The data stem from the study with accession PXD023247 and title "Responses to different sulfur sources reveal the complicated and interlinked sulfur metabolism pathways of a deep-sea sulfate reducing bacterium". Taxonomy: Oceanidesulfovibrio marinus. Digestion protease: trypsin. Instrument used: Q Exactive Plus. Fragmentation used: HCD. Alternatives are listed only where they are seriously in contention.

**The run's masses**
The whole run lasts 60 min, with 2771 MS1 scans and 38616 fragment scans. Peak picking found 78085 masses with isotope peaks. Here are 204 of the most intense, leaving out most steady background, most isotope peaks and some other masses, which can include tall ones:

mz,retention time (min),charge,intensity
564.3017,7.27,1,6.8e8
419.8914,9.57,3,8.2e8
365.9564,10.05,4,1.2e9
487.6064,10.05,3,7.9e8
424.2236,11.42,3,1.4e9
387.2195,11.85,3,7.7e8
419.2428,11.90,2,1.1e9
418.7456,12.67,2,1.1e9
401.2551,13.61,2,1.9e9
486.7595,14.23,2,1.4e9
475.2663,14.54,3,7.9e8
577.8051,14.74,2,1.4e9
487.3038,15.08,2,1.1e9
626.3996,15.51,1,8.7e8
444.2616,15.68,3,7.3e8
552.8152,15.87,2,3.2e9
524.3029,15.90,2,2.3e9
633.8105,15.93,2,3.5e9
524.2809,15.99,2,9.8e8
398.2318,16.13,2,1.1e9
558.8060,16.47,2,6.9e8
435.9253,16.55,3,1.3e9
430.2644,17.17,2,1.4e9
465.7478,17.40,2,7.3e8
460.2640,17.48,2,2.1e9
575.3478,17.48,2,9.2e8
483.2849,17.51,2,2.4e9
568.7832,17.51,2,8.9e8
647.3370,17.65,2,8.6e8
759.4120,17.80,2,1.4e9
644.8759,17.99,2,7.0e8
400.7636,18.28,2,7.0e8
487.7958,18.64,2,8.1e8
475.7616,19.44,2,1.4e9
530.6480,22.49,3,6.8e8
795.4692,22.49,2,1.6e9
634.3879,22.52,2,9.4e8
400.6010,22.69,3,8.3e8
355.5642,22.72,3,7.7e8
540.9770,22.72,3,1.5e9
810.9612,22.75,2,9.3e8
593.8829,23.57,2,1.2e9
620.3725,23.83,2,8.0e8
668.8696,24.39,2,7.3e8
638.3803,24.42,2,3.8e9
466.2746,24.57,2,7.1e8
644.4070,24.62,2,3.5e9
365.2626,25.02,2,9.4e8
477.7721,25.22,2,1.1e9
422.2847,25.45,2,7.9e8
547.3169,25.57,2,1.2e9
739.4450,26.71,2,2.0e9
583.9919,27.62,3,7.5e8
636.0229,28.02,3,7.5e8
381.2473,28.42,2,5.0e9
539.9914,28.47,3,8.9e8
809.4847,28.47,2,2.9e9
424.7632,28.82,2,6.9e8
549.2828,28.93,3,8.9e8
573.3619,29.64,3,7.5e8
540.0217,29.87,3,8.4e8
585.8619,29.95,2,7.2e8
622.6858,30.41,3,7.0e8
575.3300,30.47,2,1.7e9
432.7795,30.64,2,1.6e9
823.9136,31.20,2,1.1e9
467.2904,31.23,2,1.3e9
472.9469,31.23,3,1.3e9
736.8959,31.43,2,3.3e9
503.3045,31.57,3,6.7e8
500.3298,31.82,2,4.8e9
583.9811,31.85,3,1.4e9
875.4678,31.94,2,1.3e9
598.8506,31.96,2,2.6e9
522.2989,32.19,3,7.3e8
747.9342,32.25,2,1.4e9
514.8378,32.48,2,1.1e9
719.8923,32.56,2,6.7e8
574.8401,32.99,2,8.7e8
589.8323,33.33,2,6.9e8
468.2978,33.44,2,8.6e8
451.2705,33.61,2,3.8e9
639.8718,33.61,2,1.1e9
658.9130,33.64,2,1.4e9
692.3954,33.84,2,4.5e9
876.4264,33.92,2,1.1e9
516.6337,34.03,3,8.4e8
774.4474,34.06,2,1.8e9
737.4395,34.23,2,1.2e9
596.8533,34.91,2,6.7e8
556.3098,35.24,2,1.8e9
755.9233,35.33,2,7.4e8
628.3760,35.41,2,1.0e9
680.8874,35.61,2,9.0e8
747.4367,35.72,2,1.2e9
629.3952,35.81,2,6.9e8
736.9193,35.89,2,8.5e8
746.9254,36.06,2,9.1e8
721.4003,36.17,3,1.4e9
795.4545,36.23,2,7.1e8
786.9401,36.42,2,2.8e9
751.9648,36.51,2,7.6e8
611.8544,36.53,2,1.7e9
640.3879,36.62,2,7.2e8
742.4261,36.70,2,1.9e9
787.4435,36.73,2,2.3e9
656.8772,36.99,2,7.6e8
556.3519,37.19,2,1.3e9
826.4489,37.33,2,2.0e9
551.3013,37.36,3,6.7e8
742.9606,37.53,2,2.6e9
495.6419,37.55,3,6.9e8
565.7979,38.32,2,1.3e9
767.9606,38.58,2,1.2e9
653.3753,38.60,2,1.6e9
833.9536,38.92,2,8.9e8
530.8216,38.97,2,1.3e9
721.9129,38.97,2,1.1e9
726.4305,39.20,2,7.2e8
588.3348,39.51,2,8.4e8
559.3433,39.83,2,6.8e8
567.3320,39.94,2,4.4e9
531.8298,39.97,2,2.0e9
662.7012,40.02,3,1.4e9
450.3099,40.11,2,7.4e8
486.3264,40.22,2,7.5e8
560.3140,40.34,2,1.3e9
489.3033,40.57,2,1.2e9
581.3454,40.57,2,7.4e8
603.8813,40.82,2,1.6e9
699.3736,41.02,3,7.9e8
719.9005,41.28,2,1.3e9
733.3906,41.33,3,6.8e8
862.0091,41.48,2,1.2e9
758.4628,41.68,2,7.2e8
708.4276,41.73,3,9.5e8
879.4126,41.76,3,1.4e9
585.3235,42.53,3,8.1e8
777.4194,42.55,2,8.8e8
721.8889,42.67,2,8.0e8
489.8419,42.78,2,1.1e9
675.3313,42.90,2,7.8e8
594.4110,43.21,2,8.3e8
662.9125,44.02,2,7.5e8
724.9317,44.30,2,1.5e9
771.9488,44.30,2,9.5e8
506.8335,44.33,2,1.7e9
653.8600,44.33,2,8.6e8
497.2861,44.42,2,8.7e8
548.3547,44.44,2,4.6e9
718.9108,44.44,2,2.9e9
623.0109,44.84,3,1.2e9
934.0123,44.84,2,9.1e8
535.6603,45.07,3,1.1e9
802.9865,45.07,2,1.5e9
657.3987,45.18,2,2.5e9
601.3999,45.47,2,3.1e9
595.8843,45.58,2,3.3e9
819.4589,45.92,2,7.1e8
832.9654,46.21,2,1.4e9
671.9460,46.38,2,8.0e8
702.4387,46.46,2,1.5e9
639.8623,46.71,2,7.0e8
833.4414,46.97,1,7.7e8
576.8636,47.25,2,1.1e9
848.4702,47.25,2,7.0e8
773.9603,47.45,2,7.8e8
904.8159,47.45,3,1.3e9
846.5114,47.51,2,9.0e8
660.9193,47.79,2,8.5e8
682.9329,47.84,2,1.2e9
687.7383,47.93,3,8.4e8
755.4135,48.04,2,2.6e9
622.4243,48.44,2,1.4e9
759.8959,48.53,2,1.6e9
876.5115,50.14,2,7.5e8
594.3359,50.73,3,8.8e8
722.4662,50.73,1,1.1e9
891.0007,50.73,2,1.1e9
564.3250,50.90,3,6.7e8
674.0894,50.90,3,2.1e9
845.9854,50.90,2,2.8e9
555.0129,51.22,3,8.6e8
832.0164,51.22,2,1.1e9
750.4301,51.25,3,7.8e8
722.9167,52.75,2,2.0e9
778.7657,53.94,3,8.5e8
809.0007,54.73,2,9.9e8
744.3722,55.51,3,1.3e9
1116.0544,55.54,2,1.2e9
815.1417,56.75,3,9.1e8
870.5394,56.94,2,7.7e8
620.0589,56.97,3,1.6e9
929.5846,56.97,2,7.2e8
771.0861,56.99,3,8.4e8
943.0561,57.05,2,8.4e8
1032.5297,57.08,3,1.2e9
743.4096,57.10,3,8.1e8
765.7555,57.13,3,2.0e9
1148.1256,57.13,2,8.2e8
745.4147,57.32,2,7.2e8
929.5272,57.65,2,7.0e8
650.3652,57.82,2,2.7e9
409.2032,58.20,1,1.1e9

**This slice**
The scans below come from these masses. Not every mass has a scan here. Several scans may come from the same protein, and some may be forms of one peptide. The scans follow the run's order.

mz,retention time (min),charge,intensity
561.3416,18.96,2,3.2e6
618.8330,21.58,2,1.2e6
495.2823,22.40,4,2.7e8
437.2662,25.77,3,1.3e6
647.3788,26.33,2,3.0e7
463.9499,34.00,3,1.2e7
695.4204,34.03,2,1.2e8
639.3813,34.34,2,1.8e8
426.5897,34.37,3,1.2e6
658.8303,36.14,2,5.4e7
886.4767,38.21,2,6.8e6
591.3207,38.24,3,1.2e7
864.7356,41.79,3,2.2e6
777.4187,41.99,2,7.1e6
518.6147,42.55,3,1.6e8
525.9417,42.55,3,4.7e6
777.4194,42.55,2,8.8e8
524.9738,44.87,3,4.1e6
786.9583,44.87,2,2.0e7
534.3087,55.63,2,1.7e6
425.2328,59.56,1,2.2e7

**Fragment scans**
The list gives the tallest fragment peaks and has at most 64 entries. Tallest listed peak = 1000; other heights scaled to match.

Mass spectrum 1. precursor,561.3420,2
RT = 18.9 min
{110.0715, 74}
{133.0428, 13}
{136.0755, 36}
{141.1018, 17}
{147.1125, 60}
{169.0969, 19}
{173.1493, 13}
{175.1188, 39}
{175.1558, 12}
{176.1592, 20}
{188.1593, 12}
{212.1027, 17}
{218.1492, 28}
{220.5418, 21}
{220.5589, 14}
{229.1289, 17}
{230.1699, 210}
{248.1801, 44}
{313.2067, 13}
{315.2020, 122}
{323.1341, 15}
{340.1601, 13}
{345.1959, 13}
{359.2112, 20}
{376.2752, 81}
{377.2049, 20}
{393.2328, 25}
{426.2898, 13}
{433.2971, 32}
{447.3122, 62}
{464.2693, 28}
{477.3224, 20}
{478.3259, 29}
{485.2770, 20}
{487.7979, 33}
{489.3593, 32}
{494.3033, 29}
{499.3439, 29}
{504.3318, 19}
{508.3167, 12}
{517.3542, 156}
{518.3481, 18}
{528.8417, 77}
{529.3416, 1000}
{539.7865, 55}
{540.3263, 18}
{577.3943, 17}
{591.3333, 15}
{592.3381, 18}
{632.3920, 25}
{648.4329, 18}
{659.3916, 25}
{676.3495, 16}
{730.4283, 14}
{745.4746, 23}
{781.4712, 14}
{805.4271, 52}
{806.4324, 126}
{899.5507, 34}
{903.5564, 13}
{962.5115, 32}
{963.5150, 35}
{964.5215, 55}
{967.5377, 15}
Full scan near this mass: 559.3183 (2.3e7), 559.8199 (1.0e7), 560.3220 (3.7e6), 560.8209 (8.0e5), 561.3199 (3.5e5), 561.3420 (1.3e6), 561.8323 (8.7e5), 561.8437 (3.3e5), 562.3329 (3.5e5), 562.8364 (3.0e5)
Call: (+229.16)-M(+15.99)LGAAGK(+229.16)
Confidence: fair
Lower-ranked matches: n/a
From: M20 family metallo-hydrolase (E8L03_03515, A0ABX6NDB2), if the peptide is right
Explained peaks: parent-CH4SO^2+ 529.3416, cleaved tag 230.1699, y1 376.2752, y2 433.2971, y5 632.3920, y6 745.4746, b1 377.2049, y3 504.3318, b2-CH4SO 426.2898

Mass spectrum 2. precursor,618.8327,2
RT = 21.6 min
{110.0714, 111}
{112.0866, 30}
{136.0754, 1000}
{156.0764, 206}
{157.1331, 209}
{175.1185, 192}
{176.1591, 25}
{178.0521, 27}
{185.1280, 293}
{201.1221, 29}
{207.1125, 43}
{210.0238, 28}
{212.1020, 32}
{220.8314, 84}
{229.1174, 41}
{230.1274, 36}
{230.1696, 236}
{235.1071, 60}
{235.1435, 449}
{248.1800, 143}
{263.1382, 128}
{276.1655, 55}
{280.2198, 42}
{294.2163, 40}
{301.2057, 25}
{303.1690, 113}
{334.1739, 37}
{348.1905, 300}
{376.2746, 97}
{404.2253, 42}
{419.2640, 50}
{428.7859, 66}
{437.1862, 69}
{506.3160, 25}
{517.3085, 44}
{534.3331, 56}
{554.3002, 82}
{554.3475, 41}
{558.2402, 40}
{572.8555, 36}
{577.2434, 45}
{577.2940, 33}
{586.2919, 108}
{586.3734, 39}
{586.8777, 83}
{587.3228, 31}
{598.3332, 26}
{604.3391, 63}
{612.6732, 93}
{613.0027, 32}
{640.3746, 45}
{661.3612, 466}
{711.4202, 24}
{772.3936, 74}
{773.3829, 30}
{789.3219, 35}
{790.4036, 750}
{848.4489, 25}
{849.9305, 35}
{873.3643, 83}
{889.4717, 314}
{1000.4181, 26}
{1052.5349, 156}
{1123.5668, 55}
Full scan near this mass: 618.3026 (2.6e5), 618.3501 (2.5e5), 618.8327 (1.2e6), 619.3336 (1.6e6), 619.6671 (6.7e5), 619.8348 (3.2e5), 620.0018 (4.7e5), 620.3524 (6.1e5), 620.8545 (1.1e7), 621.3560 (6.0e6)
Call: LAYVEGSLQTR
Confidence: firm
Lower-ranked matches: n/a
From: Single-stranded DNA-binding protein (DQK91_13305, A0A6P1ZJ08)
Explained peaks: imm. Y 136.0754, y7 790.4036, y6 661.3612, internal YV-CO 235.1435, y8 889.4717, b3 348.1905, b2 185.1280, a2 157.1331, y1 175.1185, y9 1052.5349, internal YV 263.1382, y7-H2O 772.3936, y5 604.3391, internal AY 235.1071, y10 1123.5668, y2 276.1655, y4 517.3085, internal AY-CO 207.1125, y3 404.2253, internal VE 229.1174, internal AYV 334.1739, y7-NH3 773.3829, imm. R-NH3 112.0866, internal SL 201.1221

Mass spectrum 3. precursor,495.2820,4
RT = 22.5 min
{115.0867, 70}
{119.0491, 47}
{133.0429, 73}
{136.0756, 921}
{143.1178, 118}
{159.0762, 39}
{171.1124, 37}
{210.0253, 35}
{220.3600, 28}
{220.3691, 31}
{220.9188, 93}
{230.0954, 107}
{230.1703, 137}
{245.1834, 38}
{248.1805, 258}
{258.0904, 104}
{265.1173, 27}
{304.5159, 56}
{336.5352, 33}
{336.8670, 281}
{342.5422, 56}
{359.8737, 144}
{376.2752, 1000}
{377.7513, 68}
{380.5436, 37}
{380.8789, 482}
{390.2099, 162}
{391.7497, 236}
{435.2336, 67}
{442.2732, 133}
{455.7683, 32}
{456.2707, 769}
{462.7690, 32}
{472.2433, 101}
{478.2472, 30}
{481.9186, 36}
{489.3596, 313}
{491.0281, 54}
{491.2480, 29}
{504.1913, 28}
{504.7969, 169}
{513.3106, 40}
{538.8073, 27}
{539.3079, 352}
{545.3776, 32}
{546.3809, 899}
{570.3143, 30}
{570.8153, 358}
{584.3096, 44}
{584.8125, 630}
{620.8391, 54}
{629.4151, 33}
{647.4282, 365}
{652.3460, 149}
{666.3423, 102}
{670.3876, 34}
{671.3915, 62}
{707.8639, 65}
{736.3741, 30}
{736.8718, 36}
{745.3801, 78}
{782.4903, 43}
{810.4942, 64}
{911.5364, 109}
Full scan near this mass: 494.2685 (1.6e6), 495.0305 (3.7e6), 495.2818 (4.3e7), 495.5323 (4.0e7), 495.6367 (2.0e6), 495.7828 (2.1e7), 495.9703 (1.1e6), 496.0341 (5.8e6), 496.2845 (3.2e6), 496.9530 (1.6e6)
Call: unassigned

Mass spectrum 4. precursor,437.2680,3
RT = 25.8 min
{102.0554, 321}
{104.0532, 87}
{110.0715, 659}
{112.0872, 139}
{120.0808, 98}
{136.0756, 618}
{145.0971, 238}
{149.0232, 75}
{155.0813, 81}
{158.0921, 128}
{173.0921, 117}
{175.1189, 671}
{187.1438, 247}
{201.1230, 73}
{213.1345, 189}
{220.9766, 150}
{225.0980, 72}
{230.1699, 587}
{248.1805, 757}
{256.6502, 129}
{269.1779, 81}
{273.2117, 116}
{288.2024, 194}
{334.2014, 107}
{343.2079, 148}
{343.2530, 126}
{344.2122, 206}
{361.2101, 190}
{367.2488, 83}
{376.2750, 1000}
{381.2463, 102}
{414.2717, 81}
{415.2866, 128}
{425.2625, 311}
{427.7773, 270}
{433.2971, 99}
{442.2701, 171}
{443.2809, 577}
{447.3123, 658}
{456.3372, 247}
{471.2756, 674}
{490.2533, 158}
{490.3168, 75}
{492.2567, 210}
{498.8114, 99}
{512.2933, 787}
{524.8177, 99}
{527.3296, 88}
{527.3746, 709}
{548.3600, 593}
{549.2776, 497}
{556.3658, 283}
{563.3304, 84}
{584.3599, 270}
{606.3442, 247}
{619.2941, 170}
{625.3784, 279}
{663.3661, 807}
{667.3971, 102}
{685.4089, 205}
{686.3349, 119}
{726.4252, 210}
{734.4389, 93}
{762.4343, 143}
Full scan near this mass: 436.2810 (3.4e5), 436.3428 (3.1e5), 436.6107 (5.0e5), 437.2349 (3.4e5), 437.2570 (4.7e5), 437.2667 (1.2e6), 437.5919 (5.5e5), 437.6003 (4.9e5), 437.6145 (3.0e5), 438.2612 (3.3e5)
Call: (+229.16)-NVYGVTAK(+229.16)
Confidence: firm
Lower-ranked matches: n/a
From: M20 family metallo-hydrolase (E8L03_03515, A0ABX6NDB2)
Explained peaks: y1 376.2750, b4 663.3661, y2 447.3123, imm. Y 136.0756, y3 548.3600, cleaved tag 230.1699, b2 443.2809, b3 606.3442, b1 344.2122, b5 762.4343, a2 415.2866, a5 734.4389

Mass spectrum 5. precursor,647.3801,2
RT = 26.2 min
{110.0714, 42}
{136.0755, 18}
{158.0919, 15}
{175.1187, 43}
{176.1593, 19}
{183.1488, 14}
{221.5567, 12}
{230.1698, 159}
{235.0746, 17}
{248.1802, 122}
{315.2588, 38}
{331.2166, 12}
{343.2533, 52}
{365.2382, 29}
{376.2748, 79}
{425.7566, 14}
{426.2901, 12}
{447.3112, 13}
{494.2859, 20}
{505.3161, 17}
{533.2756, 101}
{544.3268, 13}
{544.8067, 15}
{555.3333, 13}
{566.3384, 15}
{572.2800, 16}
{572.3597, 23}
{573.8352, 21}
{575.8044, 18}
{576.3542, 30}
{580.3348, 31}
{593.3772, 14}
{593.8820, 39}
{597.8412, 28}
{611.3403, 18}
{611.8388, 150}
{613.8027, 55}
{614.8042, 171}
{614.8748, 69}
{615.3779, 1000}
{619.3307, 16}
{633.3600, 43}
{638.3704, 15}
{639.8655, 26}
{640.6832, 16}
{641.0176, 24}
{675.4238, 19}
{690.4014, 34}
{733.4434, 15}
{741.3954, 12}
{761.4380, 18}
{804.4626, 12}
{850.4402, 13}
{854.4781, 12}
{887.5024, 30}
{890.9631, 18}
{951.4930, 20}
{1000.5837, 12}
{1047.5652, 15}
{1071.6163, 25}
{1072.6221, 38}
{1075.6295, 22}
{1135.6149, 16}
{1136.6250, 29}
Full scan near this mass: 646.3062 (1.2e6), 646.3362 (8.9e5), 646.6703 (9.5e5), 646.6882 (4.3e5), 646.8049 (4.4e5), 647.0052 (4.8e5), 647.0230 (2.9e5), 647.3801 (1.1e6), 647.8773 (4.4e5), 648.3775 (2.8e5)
Call: (+229.16)-LM(+15.99)EVAEK(+229.16)
Confidence: good
Lower-ranked matches: n/a
From: M20 family metallo-hydrolase (E8L03_03515, A0ABX6NDB2)
Explained peaks: parent-CH4SO^2+ 615.3779, cleaved tag 230.1698, y1 376.2748, b1 343.2533, a1 315.2588, y3 576.3542, y6-CH4SO 887.5024, y6 951.4930, y4 675.4238, y2 505.3161, b3 619.3307, parent-H2O^2+ 638.3704, b3-CH4SO 555.3333, b2-CH4SO 426.2901, b6-CH4SO 854.4781, y5 804.4626

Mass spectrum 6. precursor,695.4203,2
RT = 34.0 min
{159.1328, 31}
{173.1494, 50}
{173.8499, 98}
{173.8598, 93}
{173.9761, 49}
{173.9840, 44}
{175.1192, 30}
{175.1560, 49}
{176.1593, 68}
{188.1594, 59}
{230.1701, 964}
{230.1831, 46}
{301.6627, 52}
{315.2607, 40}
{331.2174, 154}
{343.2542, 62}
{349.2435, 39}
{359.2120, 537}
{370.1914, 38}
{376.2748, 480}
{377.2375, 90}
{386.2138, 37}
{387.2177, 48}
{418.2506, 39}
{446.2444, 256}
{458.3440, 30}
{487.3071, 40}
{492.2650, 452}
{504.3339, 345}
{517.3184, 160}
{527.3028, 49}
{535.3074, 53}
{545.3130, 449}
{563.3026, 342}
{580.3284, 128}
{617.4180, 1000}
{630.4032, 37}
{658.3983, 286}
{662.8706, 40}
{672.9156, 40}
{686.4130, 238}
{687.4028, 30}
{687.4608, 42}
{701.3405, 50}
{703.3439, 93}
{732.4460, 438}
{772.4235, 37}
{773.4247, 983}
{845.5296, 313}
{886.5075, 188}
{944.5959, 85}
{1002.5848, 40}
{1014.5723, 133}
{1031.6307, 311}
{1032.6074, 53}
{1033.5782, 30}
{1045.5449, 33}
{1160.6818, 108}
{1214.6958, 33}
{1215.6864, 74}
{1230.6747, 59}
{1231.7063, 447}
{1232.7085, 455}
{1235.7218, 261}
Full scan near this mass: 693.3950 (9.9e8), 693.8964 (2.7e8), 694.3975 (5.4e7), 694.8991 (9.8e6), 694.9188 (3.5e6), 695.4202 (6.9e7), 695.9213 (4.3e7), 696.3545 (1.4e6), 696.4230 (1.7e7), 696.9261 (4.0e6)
Call: (+229.16)-ESVIDLQK(+229.16)
Confidence: firm
Lower-ranked matches: n/a
From: M20 family metallo-hydrolase (E8L03_03515, A0ABX6NDB2)
Explained peaks: y3 617.4180, b5 773.4247, cleaved tag 230.1701, b1 359.2120, y1 376.2748, b3 545.3130, y4 732.4460, y2 504.3339, y5 845.5296, y7 1031.6307, b4 658.3983, b2 446.2444, parent-H2O^2+ 686.4130, b6 886.5075, a3 517.3184, a1 331.2174, b7 1014.5723, y6 944.5959, b3-H2O 527.3028, y2-NH3 487.3071, a2 418.2506, a4 630.4032

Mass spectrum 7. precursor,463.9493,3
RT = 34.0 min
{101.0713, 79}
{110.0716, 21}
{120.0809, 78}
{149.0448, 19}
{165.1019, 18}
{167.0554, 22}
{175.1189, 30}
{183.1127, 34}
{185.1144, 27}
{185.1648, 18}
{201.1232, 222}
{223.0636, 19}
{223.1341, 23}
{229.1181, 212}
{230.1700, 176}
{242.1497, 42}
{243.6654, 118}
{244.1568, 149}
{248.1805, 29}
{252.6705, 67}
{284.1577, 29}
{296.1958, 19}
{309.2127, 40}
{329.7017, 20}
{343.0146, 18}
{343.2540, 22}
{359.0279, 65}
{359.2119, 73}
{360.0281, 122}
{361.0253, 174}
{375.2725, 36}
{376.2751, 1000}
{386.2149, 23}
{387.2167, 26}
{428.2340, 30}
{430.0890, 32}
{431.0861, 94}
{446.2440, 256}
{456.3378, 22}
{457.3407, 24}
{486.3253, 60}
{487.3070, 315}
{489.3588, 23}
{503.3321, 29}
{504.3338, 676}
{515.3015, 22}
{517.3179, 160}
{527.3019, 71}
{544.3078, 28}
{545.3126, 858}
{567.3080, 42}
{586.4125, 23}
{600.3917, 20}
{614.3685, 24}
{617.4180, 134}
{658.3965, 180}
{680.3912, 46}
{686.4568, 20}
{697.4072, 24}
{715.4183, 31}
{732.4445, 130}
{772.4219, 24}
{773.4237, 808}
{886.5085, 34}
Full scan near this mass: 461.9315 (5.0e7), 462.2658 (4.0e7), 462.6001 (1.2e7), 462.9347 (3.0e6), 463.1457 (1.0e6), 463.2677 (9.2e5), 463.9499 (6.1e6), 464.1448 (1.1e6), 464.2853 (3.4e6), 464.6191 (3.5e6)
Same neutral mass as scan 6, in a different charge state and at about the same time. The peaks in common include that scan's b3, b4, b5, b6, y1, y2, y3 and y4.
Call: (+229.16)-ESVIDLQK(+229.16)
Confidence: firm
Lower-ranked matches: n/a
From: M20 family metallo-hydrolase (E8L03_03515, A0ABX6NDB2)
Explained peaks: y1 376.2751, b3 545.3126, b5 773.4237, y2 504.3338, y2-NH3 487.3070, b2 446.2440, internal ID-CO 201.1232, internal ID 229.1181, b4 658.3965, cleaved tag 230.1700, a3 517.3179, y2-NH3^2+ 244.1568, y3 617.4180, y4 732.4445, imm. Q 101.0713, b1 359.2119, b3-H2O 527.3019, y2^2+ 252.6705, y2-H2O 486.3253, internal LQ 242.1497, y3^2+ 309.2127, b6 886.5085, y4-NH3 715.4183, b2-H2O 428.2340, y3-NH3 600.3917

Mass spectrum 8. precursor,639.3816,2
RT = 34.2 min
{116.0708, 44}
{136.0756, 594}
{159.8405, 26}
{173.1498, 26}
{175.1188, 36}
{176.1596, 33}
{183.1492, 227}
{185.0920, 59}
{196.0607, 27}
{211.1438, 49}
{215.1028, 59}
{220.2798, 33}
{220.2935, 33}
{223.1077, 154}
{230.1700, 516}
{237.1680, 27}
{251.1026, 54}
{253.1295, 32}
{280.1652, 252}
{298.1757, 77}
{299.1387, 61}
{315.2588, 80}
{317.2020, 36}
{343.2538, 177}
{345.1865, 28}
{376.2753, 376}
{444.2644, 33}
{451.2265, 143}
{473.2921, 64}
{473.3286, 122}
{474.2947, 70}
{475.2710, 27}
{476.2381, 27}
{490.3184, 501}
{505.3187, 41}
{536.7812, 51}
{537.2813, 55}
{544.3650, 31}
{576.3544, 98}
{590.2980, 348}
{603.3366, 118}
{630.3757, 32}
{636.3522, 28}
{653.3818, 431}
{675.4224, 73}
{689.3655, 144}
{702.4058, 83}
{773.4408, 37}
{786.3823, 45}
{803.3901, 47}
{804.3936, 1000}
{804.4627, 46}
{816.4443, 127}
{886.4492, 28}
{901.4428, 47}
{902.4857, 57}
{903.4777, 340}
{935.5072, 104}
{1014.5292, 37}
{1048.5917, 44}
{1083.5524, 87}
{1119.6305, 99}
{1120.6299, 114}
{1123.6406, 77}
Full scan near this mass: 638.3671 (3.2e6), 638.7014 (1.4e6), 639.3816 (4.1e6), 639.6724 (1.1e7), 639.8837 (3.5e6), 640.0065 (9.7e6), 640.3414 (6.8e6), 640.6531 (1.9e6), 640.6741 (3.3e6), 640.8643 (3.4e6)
Compared with scan 5, this peptide measures about 16.00 Da lighter. Recurring here: that scan's b1, y1, y2, y3, y4 and y5. Moved by the same mass: scan 5's b3 to 603.3366, y6 to 935.5072.
Call: (+229.16)-LMEVAEK(+229.16)
Confidence: firm
Lower-ranked matches: n/a
From: M20 family metallo-hydrolase (E8L03_03515, A0ABX6NDB2)
Explained peaks: cleaved tag 230.1700, y1 376.2753, b1 343.2538, b3 603.3366, y6 935.5072, y3 576.3544, b4 702.4058, a1 315.2588, y4 675.4224, b2 474.2947, b6 902.4857, y5 804.4627, y2 505.3187, b5 773.4408, parent-H2O^2+ 630.3757
Probable second peptide in the scan: (+229.16)-STGDVDPISYYNK(+229.16), 3+, precursor 639.67. Ions: b3 475.2710, y2 490.3184, b4 590.2980, y3 653.3818, b5 689.3655, b6 804.3936, y4 816.4443, b7 901.4428, y5 903.4777, b8 1014.5292

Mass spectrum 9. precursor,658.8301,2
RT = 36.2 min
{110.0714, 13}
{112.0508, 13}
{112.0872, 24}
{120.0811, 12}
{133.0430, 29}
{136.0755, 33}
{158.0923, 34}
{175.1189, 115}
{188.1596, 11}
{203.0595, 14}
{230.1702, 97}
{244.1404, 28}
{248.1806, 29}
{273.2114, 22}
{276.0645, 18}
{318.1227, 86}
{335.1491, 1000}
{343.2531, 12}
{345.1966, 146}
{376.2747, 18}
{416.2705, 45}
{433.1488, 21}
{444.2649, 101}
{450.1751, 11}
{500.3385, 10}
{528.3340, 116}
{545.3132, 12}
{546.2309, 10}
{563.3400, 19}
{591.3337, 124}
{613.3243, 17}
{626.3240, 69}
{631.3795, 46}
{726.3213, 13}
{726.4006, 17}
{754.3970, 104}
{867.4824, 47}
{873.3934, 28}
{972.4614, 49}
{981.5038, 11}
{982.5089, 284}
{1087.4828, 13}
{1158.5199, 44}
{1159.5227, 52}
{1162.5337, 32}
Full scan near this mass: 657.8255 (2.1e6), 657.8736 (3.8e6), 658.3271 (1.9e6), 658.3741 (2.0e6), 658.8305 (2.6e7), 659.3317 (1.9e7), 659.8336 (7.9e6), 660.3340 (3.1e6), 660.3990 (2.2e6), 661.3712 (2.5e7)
Call: (+229.16)-DVFYLDC(+57.02)R
Confidence: firm
Lower-ranked matches: n/a
From: M20 family metallo-hydrolase (E8L03_03515, A0ABX6NDB2)
Explained peaks: y2 335.1491, b6 982.5089, b1 345.1966, b3 591.3337, y1 175.1189, b4 754.3970, b2 444.2649, cleaved tag 230.1702, y2-NH3 318.1227, y7 972.4614, b5 867.4824, a2 416.2705, y1-NH3 158.0923, imm. Y 136.0755, imm. C(cam) 133.0430, y6 873.3934, imm. R-NH3 112.0872, y3-NH3 433.1488, a3 563.3400, internal DC(+57.02) 276.0645, a4 726.4006, y5 726.3213, imm. F 120.0811, y3 450.1751, y4-NH3 546.2309

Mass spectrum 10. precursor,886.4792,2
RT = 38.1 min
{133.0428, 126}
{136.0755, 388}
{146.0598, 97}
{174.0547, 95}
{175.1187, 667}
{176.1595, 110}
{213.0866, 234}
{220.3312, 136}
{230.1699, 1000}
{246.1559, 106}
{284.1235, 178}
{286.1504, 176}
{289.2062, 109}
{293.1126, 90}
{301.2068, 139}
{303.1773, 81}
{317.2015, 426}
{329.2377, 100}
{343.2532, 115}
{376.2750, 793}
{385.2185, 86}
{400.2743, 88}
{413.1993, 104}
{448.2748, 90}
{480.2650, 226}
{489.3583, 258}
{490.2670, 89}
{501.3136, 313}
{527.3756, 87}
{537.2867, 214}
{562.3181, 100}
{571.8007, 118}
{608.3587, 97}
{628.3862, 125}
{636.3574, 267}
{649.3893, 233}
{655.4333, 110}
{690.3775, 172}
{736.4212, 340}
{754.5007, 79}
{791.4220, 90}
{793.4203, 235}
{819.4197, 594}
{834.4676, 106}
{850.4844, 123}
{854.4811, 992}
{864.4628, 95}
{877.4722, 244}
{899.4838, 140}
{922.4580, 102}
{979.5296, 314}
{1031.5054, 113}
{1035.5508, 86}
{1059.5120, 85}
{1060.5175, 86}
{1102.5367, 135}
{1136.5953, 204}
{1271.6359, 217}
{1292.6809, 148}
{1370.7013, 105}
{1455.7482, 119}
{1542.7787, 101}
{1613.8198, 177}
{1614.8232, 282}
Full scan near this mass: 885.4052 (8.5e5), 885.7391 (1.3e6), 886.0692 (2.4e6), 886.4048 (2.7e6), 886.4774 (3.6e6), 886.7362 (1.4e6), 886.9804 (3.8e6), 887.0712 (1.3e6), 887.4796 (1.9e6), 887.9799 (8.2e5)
Call: (+229.16)-SYGVTLEYEVVQR
Confidence: firm
Lower-ranked matches: n/a
From: M20 family metallo-hydrolase (E8L03_03515, A0ABX6NDB2)
Explained peaks: cleaved tag 230.1699, y1 175.1187, b1 317.2015, imm. Y 136.0755, b7 979.5296, y4 501.3136, b4 636.3574, parent-H2O^2+ 877.4722, y6 793.4203, b2 480.2650, b9 1271.6359, b3 537.2867, y9 1136.5953, y2-NH3 286.1504, y11 1292.6809, b6 850.4844, y12 1455.7482, a1 289.2062, b10 1370.7013, y7 922.4580, a4 608.3587, y3-NH3 385.2185, y8 1035.5508, y2 303.1773

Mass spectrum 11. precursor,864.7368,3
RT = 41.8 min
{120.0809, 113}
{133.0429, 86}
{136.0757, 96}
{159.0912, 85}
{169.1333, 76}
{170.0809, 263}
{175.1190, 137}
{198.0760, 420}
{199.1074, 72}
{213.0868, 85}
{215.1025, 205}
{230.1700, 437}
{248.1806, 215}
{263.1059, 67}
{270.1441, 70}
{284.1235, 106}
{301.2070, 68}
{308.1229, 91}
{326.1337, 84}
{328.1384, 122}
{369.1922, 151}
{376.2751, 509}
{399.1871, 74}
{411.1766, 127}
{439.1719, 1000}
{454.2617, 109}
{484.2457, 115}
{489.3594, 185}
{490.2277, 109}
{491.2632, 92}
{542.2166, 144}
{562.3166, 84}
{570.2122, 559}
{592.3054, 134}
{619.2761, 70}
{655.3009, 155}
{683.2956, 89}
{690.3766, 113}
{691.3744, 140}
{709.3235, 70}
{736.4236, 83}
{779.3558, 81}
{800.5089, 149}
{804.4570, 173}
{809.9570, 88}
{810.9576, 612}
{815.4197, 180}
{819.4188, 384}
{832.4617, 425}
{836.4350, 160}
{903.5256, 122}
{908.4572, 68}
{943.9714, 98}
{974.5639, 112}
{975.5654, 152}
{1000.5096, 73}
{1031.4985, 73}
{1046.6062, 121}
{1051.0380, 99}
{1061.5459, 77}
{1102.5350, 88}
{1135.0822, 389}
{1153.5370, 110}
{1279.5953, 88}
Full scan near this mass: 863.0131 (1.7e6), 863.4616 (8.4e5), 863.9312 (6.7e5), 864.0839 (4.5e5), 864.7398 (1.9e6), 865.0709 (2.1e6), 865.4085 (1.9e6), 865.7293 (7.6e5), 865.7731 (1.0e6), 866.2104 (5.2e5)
Call: unassigned

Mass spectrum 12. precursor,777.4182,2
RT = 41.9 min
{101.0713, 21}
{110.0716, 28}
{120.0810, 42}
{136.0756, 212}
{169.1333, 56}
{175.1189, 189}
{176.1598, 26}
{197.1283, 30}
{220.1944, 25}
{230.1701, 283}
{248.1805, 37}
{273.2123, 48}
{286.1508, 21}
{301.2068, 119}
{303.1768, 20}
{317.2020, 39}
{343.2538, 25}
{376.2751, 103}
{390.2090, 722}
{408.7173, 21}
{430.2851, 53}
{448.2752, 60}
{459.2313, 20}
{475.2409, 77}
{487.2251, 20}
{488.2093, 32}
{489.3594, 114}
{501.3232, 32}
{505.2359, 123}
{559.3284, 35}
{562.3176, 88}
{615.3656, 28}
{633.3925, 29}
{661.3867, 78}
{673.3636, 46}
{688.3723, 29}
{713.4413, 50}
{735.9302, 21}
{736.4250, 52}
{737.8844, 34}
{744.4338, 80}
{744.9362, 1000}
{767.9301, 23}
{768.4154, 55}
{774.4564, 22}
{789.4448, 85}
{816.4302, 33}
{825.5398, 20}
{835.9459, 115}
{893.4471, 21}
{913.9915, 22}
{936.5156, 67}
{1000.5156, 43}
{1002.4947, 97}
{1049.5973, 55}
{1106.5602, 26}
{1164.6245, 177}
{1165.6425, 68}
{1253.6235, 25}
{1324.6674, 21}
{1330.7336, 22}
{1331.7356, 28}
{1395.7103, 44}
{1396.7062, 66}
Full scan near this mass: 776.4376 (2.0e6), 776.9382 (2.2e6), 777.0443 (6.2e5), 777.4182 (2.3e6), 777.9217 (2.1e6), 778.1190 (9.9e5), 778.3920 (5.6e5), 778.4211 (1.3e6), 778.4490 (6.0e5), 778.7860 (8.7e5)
Call: (+229.16)-AFNVQFLDSQR
Confidence: firm
Lower-ranked matches: n/a
From: Single-stranded DNA-binding protein (DQK91_13305, A0A6P1ZJ08)
Explained peaks: y3 390.2090, cleaved tag 230.1701, y1 175.1189, b8 1164.6245, y4 505.2359, b1 301.2068, b3 562.3176, b5 789.4448, b4 661.3867, b6 936.5156, b2 448.2752, b7 1049.5973, parent-H2O^2+ 768.4154, a1 273.2123, imm. F 120.0810, y4-NH3 488.2093, a4 633.3925, y9 1106.5602, y10 1253.6235, imm. Q 101.0713, y7 893.4471, y2-NH3 286.1508, y2 303.1768, y4-H2O 487.2251

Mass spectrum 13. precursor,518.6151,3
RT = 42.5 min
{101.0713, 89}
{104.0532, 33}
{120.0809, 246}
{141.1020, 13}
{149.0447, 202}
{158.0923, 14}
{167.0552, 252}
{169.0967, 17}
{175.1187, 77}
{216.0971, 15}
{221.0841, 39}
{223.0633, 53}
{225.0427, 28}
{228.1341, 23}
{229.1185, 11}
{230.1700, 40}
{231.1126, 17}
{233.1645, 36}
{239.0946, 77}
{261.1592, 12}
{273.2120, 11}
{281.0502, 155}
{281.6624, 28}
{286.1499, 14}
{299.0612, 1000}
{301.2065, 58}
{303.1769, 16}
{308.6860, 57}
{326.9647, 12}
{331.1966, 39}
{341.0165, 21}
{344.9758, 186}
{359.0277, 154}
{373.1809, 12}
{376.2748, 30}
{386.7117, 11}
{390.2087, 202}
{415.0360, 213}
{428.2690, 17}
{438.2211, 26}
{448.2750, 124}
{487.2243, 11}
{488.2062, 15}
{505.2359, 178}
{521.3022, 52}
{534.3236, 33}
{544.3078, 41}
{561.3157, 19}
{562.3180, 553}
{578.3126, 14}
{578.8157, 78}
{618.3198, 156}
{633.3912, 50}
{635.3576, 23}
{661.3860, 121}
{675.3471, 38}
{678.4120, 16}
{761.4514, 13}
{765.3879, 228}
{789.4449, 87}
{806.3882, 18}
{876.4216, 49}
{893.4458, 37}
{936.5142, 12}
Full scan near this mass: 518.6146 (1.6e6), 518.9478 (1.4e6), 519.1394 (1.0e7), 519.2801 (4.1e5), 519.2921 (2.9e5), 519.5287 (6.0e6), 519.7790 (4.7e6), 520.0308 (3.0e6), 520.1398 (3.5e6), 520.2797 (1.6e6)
The same neutral mass as scan 12, at another charge. Shared peaks include that scan's b4, b5, b6, y1, y2, y3, y4 and y7.
Call: (+229.16)-AFNVQFLDSQR
Confidence: firm
Lower-ranked matches: n/a
From: Single-stranded DNA-binding protein (DQK91_13305, A0A6P1ZJ08)
Explained peaks: b3 562.3180, imm. F 120.0809, y6 765.3879, y3 390.2087, y4 505.2359, y5 618.3198, b2 448.2750, b4 661.3860, imm. Q 101.0713, b5 789.4449, y1 175.1187, b1 301.2065, a4 633.3912, y7-NH3 876.4216, b3-H2O 544.3078, cleaved tag 230.1700, y7 893.4458, internal FL-CO 233.1645, a3 534.3236, y7-H2O^2+ 438.2211, internal VQ 228.1341, y2 303.1769, y4-NH3 488.2062, internal SQ 216.0971, y2-NH3 286.1499, y1-NH3 158.0923, a5 761.4514, internal FL 261.1592, y3-NH3 373.1809, b6 936.5142, y4-H2O 487.2243, a1 273.2120, internal LD 229.1185

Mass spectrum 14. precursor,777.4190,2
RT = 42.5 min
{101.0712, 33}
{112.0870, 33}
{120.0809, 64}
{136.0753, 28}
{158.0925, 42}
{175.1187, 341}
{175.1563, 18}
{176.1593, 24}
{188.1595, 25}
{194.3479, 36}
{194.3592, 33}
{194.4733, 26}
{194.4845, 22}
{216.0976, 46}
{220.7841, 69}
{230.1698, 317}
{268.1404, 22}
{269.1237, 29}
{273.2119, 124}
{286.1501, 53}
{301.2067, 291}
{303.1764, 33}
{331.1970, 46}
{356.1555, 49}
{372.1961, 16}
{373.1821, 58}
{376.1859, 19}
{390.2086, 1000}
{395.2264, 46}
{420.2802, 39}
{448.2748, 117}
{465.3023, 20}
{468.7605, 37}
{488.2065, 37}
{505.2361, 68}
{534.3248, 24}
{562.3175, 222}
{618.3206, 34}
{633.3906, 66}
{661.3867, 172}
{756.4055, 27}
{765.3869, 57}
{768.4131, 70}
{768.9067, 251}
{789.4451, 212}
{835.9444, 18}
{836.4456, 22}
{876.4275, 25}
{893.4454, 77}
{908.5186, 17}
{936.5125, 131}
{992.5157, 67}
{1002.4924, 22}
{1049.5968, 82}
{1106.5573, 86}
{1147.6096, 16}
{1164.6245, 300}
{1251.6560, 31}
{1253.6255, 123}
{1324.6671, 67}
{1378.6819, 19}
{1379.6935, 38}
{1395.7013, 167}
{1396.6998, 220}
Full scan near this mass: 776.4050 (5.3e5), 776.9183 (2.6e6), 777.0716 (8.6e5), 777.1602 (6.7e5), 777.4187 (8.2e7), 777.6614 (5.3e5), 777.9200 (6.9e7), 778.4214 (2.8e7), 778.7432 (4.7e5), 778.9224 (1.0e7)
Same neutral mass as scan 13, at another charge and at about the same time. The peaks in common include that scan's b6, y1, y2, y3, y4, y5, y6 and y7.
Call: (+229.16)-AFNVQFLDSQR
Confidence: firm
Lower-ranked matches: n/a
From: Single-stranded DNA-binding protein (DQK91_13305, A0A6P1ZJ08)
Explained peaks: y3 390.2086, y1 175.1187, cleaved tag 230.1698, b8 1164.6245, b1 301.2067, parent-NH3^2+ 768.9067, b3 562.3175, b5 789.4451, b4 661.3867, b6 936.5125, a1 273.2119, y10 1253.6255, b2 448.2748, y9 1106.5573, b7 1049.5968, y7 893.4454, parent-H2O^2+ 768.4131, y4 505.2361, y8 992.5157, a4 633.3906, imm. F 120.0809, y3-NH3 373.1821, y6 765.3869, y2-NH3 286.1501, internal SQ 216.0976, y1-NH3 158.0925, a2 420.2802, y4-NH3 488.2065, y5 618.3206, y2 303.1764, imm. R-NH3 112.0870, imm. Q 101.0712, b9 1251.6560, y7-NH3 876.4275, a3 534.3248, internal FLD 376.1859, a6 908.5186, y3-H2O 372.1961

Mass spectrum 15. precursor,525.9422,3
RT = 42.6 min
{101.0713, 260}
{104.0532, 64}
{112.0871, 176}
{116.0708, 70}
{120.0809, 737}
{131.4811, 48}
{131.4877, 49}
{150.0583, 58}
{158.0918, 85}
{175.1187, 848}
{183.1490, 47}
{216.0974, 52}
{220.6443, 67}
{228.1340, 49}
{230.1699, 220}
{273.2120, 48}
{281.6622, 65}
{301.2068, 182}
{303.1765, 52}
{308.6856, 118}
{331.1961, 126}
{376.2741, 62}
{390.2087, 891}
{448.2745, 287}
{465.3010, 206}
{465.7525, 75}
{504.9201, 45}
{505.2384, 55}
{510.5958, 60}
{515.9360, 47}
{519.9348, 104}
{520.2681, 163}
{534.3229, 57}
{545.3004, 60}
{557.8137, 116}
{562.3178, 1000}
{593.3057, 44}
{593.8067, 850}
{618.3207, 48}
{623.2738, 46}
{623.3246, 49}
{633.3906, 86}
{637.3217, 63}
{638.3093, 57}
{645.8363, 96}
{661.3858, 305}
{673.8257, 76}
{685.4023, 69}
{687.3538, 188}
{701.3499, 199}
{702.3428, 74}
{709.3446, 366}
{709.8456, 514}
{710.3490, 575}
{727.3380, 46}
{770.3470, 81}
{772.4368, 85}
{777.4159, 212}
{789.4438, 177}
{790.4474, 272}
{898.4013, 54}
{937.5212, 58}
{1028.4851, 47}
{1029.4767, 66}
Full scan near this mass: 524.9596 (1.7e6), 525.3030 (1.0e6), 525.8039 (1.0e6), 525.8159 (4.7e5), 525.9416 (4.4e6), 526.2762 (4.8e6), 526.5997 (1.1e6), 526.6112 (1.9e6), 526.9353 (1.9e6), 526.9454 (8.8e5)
Call: no reliable match

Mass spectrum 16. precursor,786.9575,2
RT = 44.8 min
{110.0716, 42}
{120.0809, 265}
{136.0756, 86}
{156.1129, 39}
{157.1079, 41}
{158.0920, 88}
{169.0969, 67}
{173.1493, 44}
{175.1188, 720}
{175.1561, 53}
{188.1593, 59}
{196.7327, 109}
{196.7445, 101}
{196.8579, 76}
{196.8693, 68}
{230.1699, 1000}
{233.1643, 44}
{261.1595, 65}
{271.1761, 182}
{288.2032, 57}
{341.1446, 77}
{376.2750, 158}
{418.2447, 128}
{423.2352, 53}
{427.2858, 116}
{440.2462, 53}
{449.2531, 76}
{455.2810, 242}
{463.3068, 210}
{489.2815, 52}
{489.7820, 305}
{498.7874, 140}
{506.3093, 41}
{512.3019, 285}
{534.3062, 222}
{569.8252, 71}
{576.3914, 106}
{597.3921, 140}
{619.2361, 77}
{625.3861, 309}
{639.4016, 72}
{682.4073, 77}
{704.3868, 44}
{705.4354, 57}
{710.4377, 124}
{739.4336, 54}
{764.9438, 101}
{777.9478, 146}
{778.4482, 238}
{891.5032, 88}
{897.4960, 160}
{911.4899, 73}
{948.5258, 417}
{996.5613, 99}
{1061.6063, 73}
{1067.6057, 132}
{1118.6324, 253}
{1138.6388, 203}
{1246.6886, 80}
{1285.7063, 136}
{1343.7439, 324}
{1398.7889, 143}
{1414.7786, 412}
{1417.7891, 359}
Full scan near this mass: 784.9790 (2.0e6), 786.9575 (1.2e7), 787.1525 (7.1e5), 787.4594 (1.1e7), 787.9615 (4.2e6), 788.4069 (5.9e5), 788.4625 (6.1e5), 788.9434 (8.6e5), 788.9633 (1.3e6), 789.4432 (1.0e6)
Call: (+229.16)-PQGIGGGTVAAFLR
Confidence: firm
Lower-ranked matches: n/a
From: M20 family metallo-hydrolase (E8L03_03515, A0ABX6NDB2)
Explained peaks: cleaved tag 230.1699, y1 175.1188, y10 948.5258, b4 625.3861, b3 512.3019, imm. F 120.0809, y12 1118.6324, b2 455.2810, parent-NH3^2+ 778.4482, b11 1138.6388, y2-NH3 271.1761, b8 897.4960, parent-H2O^2+ 777.9478, b13 1398.7889, a4 597.3921, b12 1285.7063, b10 1067.6057, y3-NH3 418.2447, a2 427.2858, b9 996.5613, y9 891.5032, y1-NH3 158.0920, y13 1246.6886, b5 682.4073, y11 1061.6063, internal FL 261.1595, y2 288.2032, b6 739.4336, y4-NH3 489.2815, internal FL-CO 233.1643, y4 506.3093, y1-H2O 157.1079

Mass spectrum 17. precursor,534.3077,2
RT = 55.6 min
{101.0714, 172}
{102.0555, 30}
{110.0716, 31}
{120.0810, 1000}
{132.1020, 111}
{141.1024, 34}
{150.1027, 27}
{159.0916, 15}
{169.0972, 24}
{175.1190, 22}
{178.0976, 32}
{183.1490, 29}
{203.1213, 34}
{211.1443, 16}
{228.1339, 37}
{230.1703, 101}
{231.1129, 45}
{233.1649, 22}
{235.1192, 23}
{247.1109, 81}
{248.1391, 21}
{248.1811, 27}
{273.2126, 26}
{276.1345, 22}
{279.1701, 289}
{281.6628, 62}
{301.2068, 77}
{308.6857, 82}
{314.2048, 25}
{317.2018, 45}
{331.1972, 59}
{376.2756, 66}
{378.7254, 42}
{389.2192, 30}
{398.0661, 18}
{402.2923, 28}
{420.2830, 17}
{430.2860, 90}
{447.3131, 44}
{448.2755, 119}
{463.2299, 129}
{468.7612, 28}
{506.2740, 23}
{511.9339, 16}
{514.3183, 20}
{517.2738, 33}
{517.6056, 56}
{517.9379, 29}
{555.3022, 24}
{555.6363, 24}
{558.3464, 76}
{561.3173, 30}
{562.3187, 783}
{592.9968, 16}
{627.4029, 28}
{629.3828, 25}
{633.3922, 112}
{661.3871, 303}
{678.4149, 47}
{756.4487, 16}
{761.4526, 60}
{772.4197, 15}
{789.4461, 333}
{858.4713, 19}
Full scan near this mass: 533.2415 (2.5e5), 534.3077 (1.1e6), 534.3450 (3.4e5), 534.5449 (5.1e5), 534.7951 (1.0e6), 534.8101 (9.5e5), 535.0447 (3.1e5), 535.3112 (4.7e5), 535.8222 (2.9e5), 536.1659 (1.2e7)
Compared with scan 12, the neutral mass is about 486.22 Da lighter. Shared peaks include scan 12's b1, b2, b3, b4 and b5.
Call: (+229.16)-AFNVQFL
Confidence: firm
Lower-ranked matches: n/a
From: Single-stranded DNA-binding protein (DQK91_13305, A0A6P1ZJ08)
Explained peaks: imm. F 120.0810, b3 562.3187, b5 789.4461, b4 661.3871, y2 279.1701, imm. Q 101.0714, b2 448.2755, a4 633.3922, y1 132.1020, cleaved tag 230.1703, b1 301.2068, a5 761.4526, internal VQ 228.1339, y3-H2O 389.2192, a1 273.2126, internal QF 276.1345, internal QF-CO 248.1391, a2 420.2830, b5-NH3 772.4197

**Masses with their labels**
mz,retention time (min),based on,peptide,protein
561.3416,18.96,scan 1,(+229.16)-M(+15.99)LGAAGK(+229.16) (uncertain),"M20 family metallo-hydrolase (A0ABX6NDB2), if the peptide is right"
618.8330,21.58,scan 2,LAYVEGSLQTR,Single-stranded DNA-binding protein (A0A6P1ZJ08)
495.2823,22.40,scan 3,unassigned,-
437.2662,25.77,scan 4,(+229.16)-NVYGVTAK(+229.16),M20 family metallo-hydrolase (A0ABX6NDB2)
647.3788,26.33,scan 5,(+229.16)-LM(+15.99)EVAEK(+229.16),M20 family metallo-hydrolase (A0ABX6NDB2)
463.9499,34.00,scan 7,(+229.16)-ESVIDLQK(+229.16),M20 family metallo-hydrolase (A0ABX6NDB2)
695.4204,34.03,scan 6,(+229.16)-ESVIDLQK(+229.16),M20 family metallo-hydrolase (A0ABX6NDB2)
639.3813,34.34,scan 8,(+229.16)-LMEVAEK(+229.16),M20 family metallo-hydrolase (A0ABX6NDB2)
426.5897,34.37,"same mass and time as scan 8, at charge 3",(+229.16)-LMEVAEK(+229.16),M20 family metallo-hydrolase (A0ABX6NDB2)
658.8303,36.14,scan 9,(+229.16)-DVFYLDC(+57.02)R,M20 family metallo-hydrolase (A0ABX6NDB2)
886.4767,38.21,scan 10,(+229.16)-SYGVTLEYEVVQR,M20 family metallo-hydrolase (A0ABX6NDB2)
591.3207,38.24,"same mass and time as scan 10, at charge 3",(+229.16)-SYGVTLEYEVVQR,M20 family metallo-hydrolase (A0ABX6NDB2)
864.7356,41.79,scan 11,unassigned,-
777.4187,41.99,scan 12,(+229.16)-AFNVQFLDSQR,Single-stranded DNA-binding protein (A0A6P1ZJ08)
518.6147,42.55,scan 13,(+229.16)-AFNVQFLDSQR,Single-stranded DNA-binding protein (A0A6P1ZJ08)
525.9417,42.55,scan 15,unassigned,-
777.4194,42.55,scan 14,(+229.16)-AFNVQFLDSQR,Single-stranded DNA-binding protein (A0A6P1ZJ08)
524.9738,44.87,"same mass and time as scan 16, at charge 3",(+229.16)-PQGIGGGTVAAFLR,M20 family metallo-hydrolase (A0ABX6NDB2)
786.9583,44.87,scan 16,(+229.16)-PQGIGGGTVAAFLR,M20 family metallo-hydrolase (A0ABX6NDB2)
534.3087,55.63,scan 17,(+229.16)-AFNVQFL,Single-stranded DNA-binding protein (A0A6P1ZJ08)
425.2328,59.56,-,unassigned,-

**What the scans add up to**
- Scans 2, 12, 13, 14 and 17: 3 peptides of Single-stranded DNA-binding protein (DQK91_13305, A0A6P1ZJ08). These scans cover residues 75-85 and 102-112 of its 173 residues.
- Scans 4, 5, 6, 7, 8, 9, 10 and 16: 6 peptides of M20 family metallo-hydrolase (E8L03_03515, A0ABX6NDB2). These scans cover residues 14-21, 203-209, 285-292, 316-328 and 351-372 of its 416 residues. Scan 1 may belong here too.